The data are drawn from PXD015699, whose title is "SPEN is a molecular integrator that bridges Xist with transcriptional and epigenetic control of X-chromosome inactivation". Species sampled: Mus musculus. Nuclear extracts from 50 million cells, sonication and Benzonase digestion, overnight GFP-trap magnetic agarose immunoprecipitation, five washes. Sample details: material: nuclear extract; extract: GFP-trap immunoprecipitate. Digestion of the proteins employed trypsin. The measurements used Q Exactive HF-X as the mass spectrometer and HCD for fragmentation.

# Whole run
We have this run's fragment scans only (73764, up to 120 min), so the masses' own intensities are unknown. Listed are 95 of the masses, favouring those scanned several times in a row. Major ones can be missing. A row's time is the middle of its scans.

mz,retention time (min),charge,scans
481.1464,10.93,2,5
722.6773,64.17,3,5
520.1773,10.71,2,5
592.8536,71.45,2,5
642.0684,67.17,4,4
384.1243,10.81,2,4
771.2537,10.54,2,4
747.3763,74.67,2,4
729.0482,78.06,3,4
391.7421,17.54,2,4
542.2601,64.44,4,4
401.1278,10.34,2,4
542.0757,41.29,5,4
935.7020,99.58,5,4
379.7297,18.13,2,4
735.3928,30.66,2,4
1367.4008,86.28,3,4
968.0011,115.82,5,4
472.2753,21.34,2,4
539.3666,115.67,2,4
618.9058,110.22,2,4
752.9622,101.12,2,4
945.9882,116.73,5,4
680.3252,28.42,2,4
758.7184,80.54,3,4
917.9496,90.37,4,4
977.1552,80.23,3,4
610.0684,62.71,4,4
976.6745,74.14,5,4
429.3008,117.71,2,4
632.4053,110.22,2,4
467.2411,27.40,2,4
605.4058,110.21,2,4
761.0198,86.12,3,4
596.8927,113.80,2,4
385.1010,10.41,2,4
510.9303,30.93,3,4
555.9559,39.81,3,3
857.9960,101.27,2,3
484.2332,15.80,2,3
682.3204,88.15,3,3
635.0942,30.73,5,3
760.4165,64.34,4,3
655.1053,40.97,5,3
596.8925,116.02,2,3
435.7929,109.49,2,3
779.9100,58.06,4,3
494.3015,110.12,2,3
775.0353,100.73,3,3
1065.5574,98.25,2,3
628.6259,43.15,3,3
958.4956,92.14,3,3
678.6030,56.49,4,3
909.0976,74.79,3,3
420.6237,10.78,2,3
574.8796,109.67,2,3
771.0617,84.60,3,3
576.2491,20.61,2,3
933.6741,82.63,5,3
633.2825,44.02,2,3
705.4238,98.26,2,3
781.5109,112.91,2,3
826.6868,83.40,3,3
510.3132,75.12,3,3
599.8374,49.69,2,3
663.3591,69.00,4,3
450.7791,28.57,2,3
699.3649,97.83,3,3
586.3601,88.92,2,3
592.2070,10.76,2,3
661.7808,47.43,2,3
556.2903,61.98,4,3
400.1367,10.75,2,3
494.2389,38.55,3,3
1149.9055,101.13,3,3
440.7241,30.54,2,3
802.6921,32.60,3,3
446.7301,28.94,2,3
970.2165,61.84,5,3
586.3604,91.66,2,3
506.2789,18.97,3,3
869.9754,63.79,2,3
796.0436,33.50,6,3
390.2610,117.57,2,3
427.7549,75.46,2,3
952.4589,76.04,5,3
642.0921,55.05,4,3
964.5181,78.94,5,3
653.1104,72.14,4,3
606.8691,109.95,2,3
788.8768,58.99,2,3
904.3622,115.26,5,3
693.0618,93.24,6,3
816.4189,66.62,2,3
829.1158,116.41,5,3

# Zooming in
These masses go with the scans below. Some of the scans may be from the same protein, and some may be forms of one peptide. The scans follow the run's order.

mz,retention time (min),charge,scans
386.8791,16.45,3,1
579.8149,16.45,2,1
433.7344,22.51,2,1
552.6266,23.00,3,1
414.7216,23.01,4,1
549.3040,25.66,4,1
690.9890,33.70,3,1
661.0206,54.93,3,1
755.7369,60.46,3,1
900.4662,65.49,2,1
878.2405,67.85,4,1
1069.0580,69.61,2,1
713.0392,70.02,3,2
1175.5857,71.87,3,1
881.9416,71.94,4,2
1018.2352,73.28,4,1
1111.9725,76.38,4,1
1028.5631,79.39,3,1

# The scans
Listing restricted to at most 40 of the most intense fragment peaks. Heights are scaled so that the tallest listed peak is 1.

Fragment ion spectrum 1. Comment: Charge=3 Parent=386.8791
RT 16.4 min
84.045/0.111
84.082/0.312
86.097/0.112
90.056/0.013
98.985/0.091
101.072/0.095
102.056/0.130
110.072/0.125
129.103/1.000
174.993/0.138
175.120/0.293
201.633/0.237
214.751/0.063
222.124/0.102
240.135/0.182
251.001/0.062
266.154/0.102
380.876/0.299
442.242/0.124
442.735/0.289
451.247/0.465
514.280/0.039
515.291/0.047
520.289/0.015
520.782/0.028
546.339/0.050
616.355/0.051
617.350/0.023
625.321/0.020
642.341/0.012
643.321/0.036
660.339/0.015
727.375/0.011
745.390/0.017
Proposed peptide: EKQLEEARR
Certainty: 0.99
Other candidates: nothing close
Ions assigned:
84.045 → Imm-E-H2O
84.082 → Imm-K-NH3
86.097 → Imm-L/I
101.072 → Imm-Q
102.056 → a1
175.120 → y1
201.633 → y3++
240.135 → b2-H2O
266.154 → y4++
380.876 → prec-H2O+++
442.242 → y7-H2O++
442.735 → y7-NH3++
451.247 → y7++
514.280 → y4-NH3
515.291 → y8++
642.341 → y5-H2O
643.321 → y5-NH3
660.339 → y5

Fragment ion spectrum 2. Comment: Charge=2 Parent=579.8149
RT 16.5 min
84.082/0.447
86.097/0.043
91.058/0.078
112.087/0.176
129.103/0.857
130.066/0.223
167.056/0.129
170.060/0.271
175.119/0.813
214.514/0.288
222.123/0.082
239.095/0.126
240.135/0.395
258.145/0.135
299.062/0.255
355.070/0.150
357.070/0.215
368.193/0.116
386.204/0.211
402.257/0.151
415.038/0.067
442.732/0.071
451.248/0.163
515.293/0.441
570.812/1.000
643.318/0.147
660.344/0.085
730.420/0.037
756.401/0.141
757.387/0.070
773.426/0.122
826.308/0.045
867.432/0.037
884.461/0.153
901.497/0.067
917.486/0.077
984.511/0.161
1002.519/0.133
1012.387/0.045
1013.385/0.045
Same neutral mass as scan 1, at another charge and at about the same time. Shared peaks include scan 1's y1, y5, y7++ and y8++.
Proposed peptide: EKQLEEARR
Certainty: 0.99
Other candidates: nothing close
Ions assigned:
84.082 → Imm-K-NH3
86.097 → Imm-L/I
112.087 → Imm-R-NH3
175.119 → y1
240.135 → b2-H2O
258.145 → b2
368.193 → b3-H2O
386.204 → b3
402.257 → y3
442.732 → y7-NH3++
451.248 → y7++
515.293 → y8++
570.812 → prec-H2O++
643.318 → y5-NH3
660.344 → y5
756.401 → y6-NH3
773.426 → y6
884.461 → y7-NH3
901.497 → y7
984.511 → b8

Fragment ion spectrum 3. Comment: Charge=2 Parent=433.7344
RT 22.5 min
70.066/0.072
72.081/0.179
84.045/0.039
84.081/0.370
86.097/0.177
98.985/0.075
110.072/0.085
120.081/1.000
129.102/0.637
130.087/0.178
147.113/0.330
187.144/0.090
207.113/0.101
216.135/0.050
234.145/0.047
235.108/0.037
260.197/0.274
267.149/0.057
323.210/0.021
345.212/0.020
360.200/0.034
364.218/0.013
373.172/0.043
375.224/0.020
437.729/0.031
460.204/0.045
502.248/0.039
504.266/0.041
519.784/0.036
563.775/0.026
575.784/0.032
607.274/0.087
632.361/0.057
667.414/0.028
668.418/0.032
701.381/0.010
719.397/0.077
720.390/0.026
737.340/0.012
Proposed peptide: FSKEDLK
Certainty: 0.99
Other candidates: nothing close
Ions assigned:
84.045 → Imm-E-H2O
84.081 → Imm-K-NH3
86.097 → Imm-L/I
120.081 → Imm-F
129.102 → y1-H2O
130.087 → y1-NH3
147.113 → y1
207.113 → a2
216.135 → internal SK
235.108 → b2
260.197 → y2
360.200 → y6++
373.172 → internal KED
375.224 → y3
460.204 → internal SKED
504.266 → y4
607.274 → b5
632.361 → y5
701.381 → y6-H2O
719.397 → y6

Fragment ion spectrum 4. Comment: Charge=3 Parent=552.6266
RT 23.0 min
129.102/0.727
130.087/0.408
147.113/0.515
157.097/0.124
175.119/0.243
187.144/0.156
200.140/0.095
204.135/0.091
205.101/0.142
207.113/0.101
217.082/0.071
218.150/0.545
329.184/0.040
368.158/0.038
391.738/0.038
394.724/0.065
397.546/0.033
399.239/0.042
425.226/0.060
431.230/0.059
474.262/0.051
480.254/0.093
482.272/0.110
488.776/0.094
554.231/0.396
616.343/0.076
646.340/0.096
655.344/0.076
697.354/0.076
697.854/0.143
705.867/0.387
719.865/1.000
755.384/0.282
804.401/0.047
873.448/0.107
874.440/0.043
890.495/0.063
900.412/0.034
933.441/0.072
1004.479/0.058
Proposed peptide: RLEINRGHMTTEAK
Certainty: 0.90
Other candidates: nothing close
Ions assigned:
129.102 → y1-H2O
130.087 → y1-NH3
147.113 → y1
200.140 → y2-H2O
218.150 → y2
329.184 → y3-H2O
391.738 → b6++
399.239 → b3
488.776 → b8++
646.340 → b11-H2O++
655.344 → b11++
719.865 → b12++
755.384 → b13++

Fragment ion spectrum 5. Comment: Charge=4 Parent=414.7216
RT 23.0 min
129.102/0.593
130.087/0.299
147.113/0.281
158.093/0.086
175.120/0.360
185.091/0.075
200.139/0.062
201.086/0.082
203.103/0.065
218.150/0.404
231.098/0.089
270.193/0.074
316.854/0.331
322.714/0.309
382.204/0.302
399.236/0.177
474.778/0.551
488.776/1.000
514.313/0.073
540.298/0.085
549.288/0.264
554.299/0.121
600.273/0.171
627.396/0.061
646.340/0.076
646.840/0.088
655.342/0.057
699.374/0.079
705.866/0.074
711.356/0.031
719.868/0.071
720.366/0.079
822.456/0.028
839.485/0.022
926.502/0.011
The same neutral mass as scan 4, at another charge and at about the same time. The peaks in common include that scan's b3, b8++, b11++, b12++, y1 and y2.
Proposed peptide: RLEINRGHMTTEAK
Certainty: 0.99
Other candidates: nothing close
Ions assigned:
129.102 → y1-H2O
130.087 → y1-NH3
147.113 → y1
185.091 → internal TT-H2O
200.139 → y2-H2O
201.086 → internal EA
203.103 → internal TT
218.150 → y2
231.098 → internal TE
270.193 → b2
399.236 → b3
488.776 → b8++
549.288 → y5
554.299 → b9++
646.340 → b11-H2O++
646.840 → b11-H2O++ M+1
655.342 → b11++
711.356 → b12-NH3++
719.868 → b12++
720.366 → b12++ M+1
822.456 → b7-NH3
839.485 → b7

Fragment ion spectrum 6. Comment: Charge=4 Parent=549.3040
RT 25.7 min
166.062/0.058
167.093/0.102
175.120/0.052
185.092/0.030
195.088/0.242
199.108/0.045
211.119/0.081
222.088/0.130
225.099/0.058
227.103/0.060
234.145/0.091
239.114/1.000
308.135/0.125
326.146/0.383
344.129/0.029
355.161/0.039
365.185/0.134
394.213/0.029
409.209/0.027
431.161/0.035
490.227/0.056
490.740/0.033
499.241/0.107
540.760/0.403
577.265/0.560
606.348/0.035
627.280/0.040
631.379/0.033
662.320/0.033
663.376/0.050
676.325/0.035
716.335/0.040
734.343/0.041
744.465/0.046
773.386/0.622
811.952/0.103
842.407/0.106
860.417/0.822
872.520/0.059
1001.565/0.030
Proposed peptide: SGTTPKPVTNATPGRTPLRDK
Certainty: 0.60
Other candidates: nothing close
Ions assigned:
606.348 → y11++
663.376 → y12++
811.952 → y15++
Probably co-isolated: THSPVPDMSK (2+), giving y2 234.145, b2 239.114, b3 326.146, y3 365.185, y5 577.265, b7 734.343, y7 773.386, y8 860.417

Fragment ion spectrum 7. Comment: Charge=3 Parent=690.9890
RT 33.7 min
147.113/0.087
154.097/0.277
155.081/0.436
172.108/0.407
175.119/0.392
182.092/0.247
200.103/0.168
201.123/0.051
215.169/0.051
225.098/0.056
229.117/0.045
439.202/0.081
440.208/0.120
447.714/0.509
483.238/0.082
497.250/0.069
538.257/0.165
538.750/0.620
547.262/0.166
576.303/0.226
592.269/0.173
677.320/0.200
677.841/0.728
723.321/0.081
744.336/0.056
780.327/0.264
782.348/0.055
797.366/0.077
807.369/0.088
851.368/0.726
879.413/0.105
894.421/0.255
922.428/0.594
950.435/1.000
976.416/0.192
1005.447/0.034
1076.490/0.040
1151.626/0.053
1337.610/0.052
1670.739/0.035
Proposed peptide: none found

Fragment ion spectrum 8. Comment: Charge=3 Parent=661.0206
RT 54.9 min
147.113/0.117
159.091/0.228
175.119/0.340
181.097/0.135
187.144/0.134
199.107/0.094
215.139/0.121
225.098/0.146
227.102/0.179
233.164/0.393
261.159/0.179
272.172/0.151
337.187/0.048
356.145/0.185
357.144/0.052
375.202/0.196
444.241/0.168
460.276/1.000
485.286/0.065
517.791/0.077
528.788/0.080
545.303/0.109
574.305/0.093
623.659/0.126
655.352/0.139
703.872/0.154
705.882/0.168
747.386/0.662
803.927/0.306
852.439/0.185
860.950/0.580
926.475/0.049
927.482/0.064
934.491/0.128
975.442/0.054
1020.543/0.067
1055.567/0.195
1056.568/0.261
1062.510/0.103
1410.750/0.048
Proposed peptide: LFNLSKEDDVRQYVVR
Certainty: 0.99
Other candidates: nothing close
Ions assigned:
175.119 → y1
233.164 → a2
261.159 → b2
375.202 → b3
460.276 → y7++
517.791 → y8++
574.305 → y14+++
703.872 → y11++
747.386 → y12++
803.927 → y13++
852.439 → y14-NH3++
860.950 → y14++
934.491 → y15++
1062.510 → b9

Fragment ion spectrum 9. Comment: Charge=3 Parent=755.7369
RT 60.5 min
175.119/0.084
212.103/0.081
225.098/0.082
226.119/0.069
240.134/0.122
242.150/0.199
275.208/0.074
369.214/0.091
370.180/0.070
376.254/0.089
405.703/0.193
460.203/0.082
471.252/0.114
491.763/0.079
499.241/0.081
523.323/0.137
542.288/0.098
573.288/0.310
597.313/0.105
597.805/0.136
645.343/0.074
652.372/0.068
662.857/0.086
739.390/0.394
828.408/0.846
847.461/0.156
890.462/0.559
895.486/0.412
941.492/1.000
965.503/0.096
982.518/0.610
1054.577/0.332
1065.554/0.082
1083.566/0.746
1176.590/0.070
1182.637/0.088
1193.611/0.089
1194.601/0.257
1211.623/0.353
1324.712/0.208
Proposed peptide: KESDLPSAILQTSGVSEFTKK
Certainty: 0.99
Other candidates: nothing close
Ions assigned:
240.134 → b2-H2O
242.150 → internal LQ
275.208 → y2
369.214 → internal LPSA
370.180 → b7-H2O++
376.254 → y3
405.703 → b8-H2O++
460.203 → b4
471.252 → b9++
491.763 → y9++
523.323 → y4
542.288 → y10++
573.288 → b5
597.313 → y11-H2O++
597.805 → y11-NH3++
662.857 → y12++
739.390 → y6
828.408 → b8
895.486 → y8
941.492 → b9
982.518 → y9
1054.577 → b10
1065.554 → y10-H2O
1083.566 → y10
1182.637 → b11
1193.611 → y11-H2O
1194.601 → y11-NH3
1211.623 → y11
1324.712 → y12

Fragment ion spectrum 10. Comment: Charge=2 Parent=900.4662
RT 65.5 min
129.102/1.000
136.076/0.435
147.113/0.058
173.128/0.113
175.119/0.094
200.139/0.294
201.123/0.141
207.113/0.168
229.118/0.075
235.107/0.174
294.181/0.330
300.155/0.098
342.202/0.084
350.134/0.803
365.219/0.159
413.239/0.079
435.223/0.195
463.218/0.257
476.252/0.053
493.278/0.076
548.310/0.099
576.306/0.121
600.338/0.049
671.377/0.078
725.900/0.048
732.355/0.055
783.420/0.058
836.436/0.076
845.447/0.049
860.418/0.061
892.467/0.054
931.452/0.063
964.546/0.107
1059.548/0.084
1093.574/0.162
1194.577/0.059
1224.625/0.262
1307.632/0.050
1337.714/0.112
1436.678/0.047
Proposed peptide: YADLLMEKETLQAKF
Certainty: 0.99
Other candidates: nothing close
Ions assigned:
136.076 → Imm-Y
200.139 → internal AK
201.123 → internal DL-CO
207.113 → a2
229.118 → internal DL
235.107 → b2
294.181 → y2
300.155 → internal ADL
342.202 → internal DLL
350.134 → b3
365.219 → y3
413.239 → internal ADLL
435.223 → a4
463.218 → b4
476.252 → y4-NH3
493.278 → y4
548.310 → a5
576.306 → b5
725.900 → y12++
783.420 → y13++
964.546 → y8
1093.574 → y9
1194.577 → b10
1224.625 → y10
1337.714 → y11

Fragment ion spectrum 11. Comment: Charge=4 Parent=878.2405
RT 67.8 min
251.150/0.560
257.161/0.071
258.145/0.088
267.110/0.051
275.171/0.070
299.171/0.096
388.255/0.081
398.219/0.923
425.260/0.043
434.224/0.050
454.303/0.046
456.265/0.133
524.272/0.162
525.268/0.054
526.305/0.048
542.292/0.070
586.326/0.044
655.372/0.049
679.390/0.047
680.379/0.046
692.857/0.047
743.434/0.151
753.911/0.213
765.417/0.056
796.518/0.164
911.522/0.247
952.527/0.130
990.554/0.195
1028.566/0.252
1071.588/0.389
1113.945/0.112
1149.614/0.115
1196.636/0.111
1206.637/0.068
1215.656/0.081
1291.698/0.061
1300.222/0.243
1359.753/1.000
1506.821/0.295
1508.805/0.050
Proposed peptide: AVQKDLPRPSEVNETILRPLNVEPPLTDLQK
Certainty: 0.90
Other candidates: nothing close
Ions assigned:
257.161 → y2-H2O
258.145 → y2-NH3
275.171 → y2
299.171 → b3
388.255 → y3
456.265 → y8++
524.272 → internal PPLTD
525.268 → b5-NH3
542.292 → b5
586.326 → y5-H2O
655.372 → b6
911.522 → y8
952.527 → y25+++
1028.566 → y27+++
1113.945 → y29+++
1291.698 → b23-NH3++
1300.222 → b23++

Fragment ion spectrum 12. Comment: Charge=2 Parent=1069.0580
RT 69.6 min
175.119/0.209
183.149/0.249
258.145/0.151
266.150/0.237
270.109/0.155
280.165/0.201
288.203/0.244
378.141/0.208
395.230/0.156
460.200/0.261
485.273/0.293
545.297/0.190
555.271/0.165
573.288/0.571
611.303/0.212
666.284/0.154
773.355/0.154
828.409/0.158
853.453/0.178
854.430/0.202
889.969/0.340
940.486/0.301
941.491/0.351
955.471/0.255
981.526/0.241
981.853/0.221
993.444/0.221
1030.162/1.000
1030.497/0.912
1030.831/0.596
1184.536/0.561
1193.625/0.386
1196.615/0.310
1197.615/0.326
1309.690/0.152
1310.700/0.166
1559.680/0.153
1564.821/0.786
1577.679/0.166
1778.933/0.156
Against scan 9, this peptide measures about 128.09 Da lighter. Recurring here: that scan's b4, b5, b8 and b9. Moved by the same mass: scan 9's y4 to 395.230 (y3 here), y6 to 611.303 (y5 here), y9 to 854.430 (y8 here), y10 to 955.471 (y9 here), y12 to 1196.615 (y11 here).
Proposed peptide: KESDLPSAILQTSGVSEFTK
Certainty: 0.90
Other candidates: nothing close
Ions assigned:
258.145 → b2
395.230 → y3
460.200 → b4
545.297 → a5
573.288 → b5
611.303 → y5
828.409 → b8
854.430 → y8
940.486 → y18++
941.491 → b9
955.471 → y9
1196.615 → y11
1197.615 → y11 M+1
1309.690 → y12
1310.700 → y12 M+1
1564.821 → y15

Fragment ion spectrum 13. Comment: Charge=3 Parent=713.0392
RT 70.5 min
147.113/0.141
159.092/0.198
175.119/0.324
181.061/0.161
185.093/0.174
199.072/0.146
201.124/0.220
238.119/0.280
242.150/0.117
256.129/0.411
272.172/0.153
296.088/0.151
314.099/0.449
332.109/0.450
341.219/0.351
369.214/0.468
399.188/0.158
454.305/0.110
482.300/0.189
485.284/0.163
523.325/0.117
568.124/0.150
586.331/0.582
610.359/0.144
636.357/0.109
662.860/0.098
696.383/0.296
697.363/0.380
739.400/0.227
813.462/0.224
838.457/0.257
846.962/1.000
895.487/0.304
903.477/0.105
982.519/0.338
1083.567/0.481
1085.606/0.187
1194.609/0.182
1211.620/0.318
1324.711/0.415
Compared with scan 9, the neutral mass is about 128.09 Da lighter. Recurring here: scan 9's y4, y6, y8, y9, y10, y11, y12 and y12++. Moved by the same mass: scan 9's b4 to 332.109 (b3 here), y2 to 147.113 (y1 here).
Proposed peptide: ESDLPSAILQTSGVSEFTKK
Certainty: 0.99
Other candidates: nothing close
Ions assigned:
147.113 → y1
185.093 → internal PS
199.072 → b2-H2O
238.119 → internal PSA-H2O
242.150 → internal LQ
256.129 → internal PSA
314.099 → b3-H2O
332.109 → b3
369.214 → internal LPSA
482.300 → internal PSAIL
523.325 → y4
610.359 → internal PSAILQ
662.860 → y12++
739.400 → y6
846.962 → y16++
895.487 → y8
982.519 → y9
1083.567 → y10
1194.609 → y11-NH3
1211.620 → y11
1324.711 → y12

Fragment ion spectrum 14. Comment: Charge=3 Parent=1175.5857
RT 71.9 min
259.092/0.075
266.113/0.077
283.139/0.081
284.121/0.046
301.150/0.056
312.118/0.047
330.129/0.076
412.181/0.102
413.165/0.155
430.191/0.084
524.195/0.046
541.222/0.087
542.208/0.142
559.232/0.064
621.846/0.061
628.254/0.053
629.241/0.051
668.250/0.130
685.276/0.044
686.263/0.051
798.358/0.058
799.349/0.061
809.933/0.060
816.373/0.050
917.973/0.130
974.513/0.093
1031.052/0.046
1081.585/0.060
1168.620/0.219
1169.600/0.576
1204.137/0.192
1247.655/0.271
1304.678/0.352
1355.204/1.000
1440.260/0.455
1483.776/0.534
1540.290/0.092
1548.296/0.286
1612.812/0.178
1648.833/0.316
Proposed peptide: QTAEESGITNSASSTLLSEYNVTNNSIALRTPR
Certainty: 0.90
Other candidates: nothing close
Ions assigned:
259.092 → internal EE
283.139 → b3-H2O
284.121 → b3-NH3
301.150 → b3
312.118 → internal AEE-H2O
330.129 → internal AEE
412.181 → b4-H2O
413.165 → b4-NH3
430.191 → b4
541.222 → b5-H2O
542.208 → b5-NH3
559.232 → b5
621.846 → y11++
628.254 → b6-H2O
629.241 → b6-NH3
685.276 → b7-H2O
686.263 → b7-NH3
798.358 → b8-H2O
799.349 → b8-NH3
809.933 → y14++
816.373 → b8
917.973 → y16++
974.513 → y17++
1031.052 → y18++
1081.585 → y19++
1168.620 → y21++
1169.600 → prec-H2O+++
1204.137 → y22++
1247.655 → y23++
1304.678 → y24++
1355.204 → y25++
1440.260 → y27++
1483.776 → y28++
1548.296 → y29++
1612.812 → y30++

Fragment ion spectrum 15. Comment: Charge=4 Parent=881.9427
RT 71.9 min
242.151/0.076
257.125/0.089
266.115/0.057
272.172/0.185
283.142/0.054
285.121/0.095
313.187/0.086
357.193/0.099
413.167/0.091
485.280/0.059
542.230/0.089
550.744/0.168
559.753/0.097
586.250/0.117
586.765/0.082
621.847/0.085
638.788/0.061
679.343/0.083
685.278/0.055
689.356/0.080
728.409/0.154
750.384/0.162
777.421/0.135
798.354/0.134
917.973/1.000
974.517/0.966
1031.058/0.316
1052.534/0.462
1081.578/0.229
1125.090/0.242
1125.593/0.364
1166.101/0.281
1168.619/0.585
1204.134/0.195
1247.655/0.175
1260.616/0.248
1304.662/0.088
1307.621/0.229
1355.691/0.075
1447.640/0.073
The same neutral mass as scan 14, at another charge and at about the same time. Recurring here: that scan's y16++, y17++, y18++, y19++, y21++, y22++, y23++ and y24++.
Proposed peptide: QTAEESGITNSASSTLLSEYNVTNNSIALRTPR
Certainty: 0.90
Other candidates: nothing close
Ions assigned:
272.172 → y2
283.142 → b3-H2O
313.187 → y5-NH3++
413.167 → b4-NH3
621.847 → y11++
685.278 → b7-H2O
728.409 → y13++
798.354 → b8-H2O
917.973 → y16++
974.517 → y17++
1031.058 → y18++
1081.578 → y19++
1125.090 → y20++
1125.593 → y20++ M+1
1168.619 → y21++
1204.134 → y22++
1247.655 → y23++
1304.662 → y24++
1447.640 → b15-NH3

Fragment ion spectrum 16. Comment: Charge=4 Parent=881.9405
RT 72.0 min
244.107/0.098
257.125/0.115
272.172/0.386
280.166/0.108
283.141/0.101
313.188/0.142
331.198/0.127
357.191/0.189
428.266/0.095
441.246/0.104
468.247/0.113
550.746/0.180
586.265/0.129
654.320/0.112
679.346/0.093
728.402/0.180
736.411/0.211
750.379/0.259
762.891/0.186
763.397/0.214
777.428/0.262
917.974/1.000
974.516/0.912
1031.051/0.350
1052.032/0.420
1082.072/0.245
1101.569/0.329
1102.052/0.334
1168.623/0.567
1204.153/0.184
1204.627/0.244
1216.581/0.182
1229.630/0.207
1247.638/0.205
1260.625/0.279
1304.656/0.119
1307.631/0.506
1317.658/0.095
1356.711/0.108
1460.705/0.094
Same neutral mass as scan 14, at another charge and at about the same time. Recurring here: that scan's y16++, y17++, y18++, y21++, y22++, y23++ and y24++.
Proposed peptide: QTAEESGITNSASSTLLSEYNVTNNSIALRTPR
Certainty: 0.90
Other candidates: nothing close
Ions assigned:
272.172 → y2
283.141 → b3-H2O
313.188 → y5-NH3++
728.402 → y13++
917.974 → y16++
974.516 → y17++
1031.051 → y18++
1168.623 → y21++
1204.153 → y22++
1247.638 → y23++
1304.656 → y24++

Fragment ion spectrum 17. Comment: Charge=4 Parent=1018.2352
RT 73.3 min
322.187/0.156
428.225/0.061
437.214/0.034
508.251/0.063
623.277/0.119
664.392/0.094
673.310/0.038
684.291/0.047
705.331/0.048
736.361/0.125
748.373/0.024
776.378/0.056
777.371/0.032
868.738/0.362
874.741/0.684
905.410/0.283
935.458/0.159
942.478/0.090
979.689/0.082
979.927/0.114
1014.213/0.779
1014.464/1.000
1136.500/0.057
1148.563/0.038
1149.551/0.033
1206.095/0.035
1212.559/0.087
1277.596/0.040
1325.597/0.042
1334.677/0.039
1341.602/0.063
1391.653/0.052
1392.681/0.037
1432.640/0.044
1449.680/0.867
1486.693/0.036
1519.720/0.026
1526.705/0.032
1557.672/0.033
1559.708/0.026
Proposed peptide: RGVDYNAEIPFEKKPALGFYDTSEENYQALDADFR at M+1
Certainty: 0.90
Other candidates: nothing close
Ions assigned:
322.187 → y2
428.225 → b4
437.214 → y3
508.251 → y4
623.277 → y5
705.331 → b6
736.361 → y6
905.410 → b8
935.458 → y8
1149.551 → b30+++
1206.095 → b21++
1212.559 → y10
1341.602 → y11
1391.653 → b12
1557.672 → y13

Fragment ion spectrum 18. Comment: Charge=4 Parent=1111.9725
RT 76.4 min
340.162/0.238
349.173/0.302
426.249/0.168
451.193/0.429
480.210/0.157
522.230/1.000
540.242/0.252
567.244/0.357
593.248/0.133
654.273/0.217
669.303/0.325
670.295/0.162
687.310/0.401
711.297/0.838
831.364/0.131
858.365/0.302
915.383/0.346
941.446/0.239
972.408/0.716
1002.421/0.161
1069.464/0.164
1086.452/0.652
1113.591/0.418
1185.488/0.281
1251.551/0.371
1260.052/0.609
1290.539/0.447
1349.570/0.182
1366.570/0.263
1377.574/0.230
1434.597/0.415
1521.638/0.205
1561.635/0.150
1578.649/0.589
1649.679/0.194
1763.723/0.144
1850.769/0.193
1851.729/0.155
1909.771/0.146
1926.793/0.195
Proposed peptide: no confident match

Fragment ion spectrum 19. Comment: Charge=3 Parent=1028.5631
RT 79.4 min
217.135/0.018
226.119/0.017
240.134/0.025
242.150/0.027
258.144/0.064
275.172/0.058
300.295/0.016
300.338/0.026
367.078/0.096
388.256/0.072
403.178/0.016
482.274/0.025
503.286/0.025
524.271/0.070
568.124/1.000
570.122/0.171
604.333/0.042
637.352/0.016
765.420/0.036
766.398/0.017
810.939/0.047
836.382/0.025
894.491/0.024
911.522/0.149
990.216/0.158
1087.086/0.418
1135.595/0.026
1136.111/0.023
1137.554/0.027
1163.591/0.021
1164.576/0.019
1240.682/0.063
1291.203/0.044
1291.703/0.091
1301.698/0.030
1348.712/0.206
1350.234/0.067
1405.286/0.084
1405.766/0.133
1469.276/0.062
Compared with scan 11, the neutral mass is about 426.27 Da lighter. Recurring here: scan 11's y2, y3 and y8. Moved by the same mass, divided by the ion's charge: scan 11's b23++ to 1087.086 (b19++ here).
Proposed peptide: DLPRPSEVNETILRPLNVEPPLTDLQK
Certainty: 0.90
Other candidates: nothing close
Ions assigned:
242.150 → internal LQ
258.144 → y2-NH3
275.172 → y2
388.256 → y3
482.274 → b4
503.286 → y4
524.271 → internal PPLTD
604.333 → y5
637.352 → internal PPLTDL
810.939 → b14++
894.491 → y8-NH3
911.522 → y8
990.216 → y26+++
1087.086 → b19++
1137.554 → b10
1240.682 → b22++
1291.203 → b23++
1291.703 → b23++ M+1
1301.698 → y23++
1348.712 → b24++
1469.276 → b26++

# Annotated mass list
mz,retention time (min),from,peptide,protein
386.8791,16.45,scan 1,EKQLEEARR,Cdc5l
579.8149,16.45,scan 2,EKQLEEARR,Cdc5l
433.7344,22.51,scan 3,FSKEDLK,Cdc5l
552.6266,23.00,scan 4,RLEINRGHMTTEAK,Cdc5l
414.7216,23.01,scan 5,RLEINRGHMTTEAK,Cdc5l
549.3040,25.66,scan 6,SGTTPKPVTNATPGRTPLRDK (uncertain),"Cdc5l, if the peptide is right"
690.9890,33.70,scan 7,unassigned,-
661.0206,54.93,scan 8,LFNLSKEDDVRQYVVR,Rps6
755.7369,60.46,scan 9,KESDLPSAILQTSGVSEFTKK,Cdc5l
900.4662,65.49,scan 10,YADLLMEKETLQAKF,Cdc5l
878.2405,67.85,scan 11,AVQKDLPRPSEVNETILRPLNVEPPLTDLQK,Cdc5l
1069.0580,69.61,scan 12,KESDLPSAILQTSGVSEFTK,Cdc5l
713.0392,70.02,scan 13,ESDLPSAILQTSGVSEFTKK,Cdc5l
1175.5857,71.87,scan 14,QTAEESGITNSASSTLLSEYNVTNNSIALRTPR,Cdc5l
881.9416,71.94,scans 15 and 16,QTAEESGITNSASSTLLSEYNVTNNSIALRTPR,Cdc5l
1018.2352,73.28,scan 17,RGVDYNAEIPFEKKPALGFYDTSEENYQALDADFR at M+1,Cdc5l
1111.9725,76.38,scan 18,unassigned,-
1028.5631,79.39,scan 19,DLPRPSEVNETILRPLNVEPPLTDLQK,Cdc5l

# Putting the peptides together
- Scans 1, 2, 3, 4, 5, 9, 10, 11, 12, 13, 14, 15, 16, 17 and 19: 11 peptides of Cell division cycle 5-like protein (Cdc5l, Q6A068). These scans cover residues 173-181, 206-240, 271-291, 322-354, 540-570, 624-630, 695-708 and 788-802 of its 802 residues. Scan 6 may belong here too.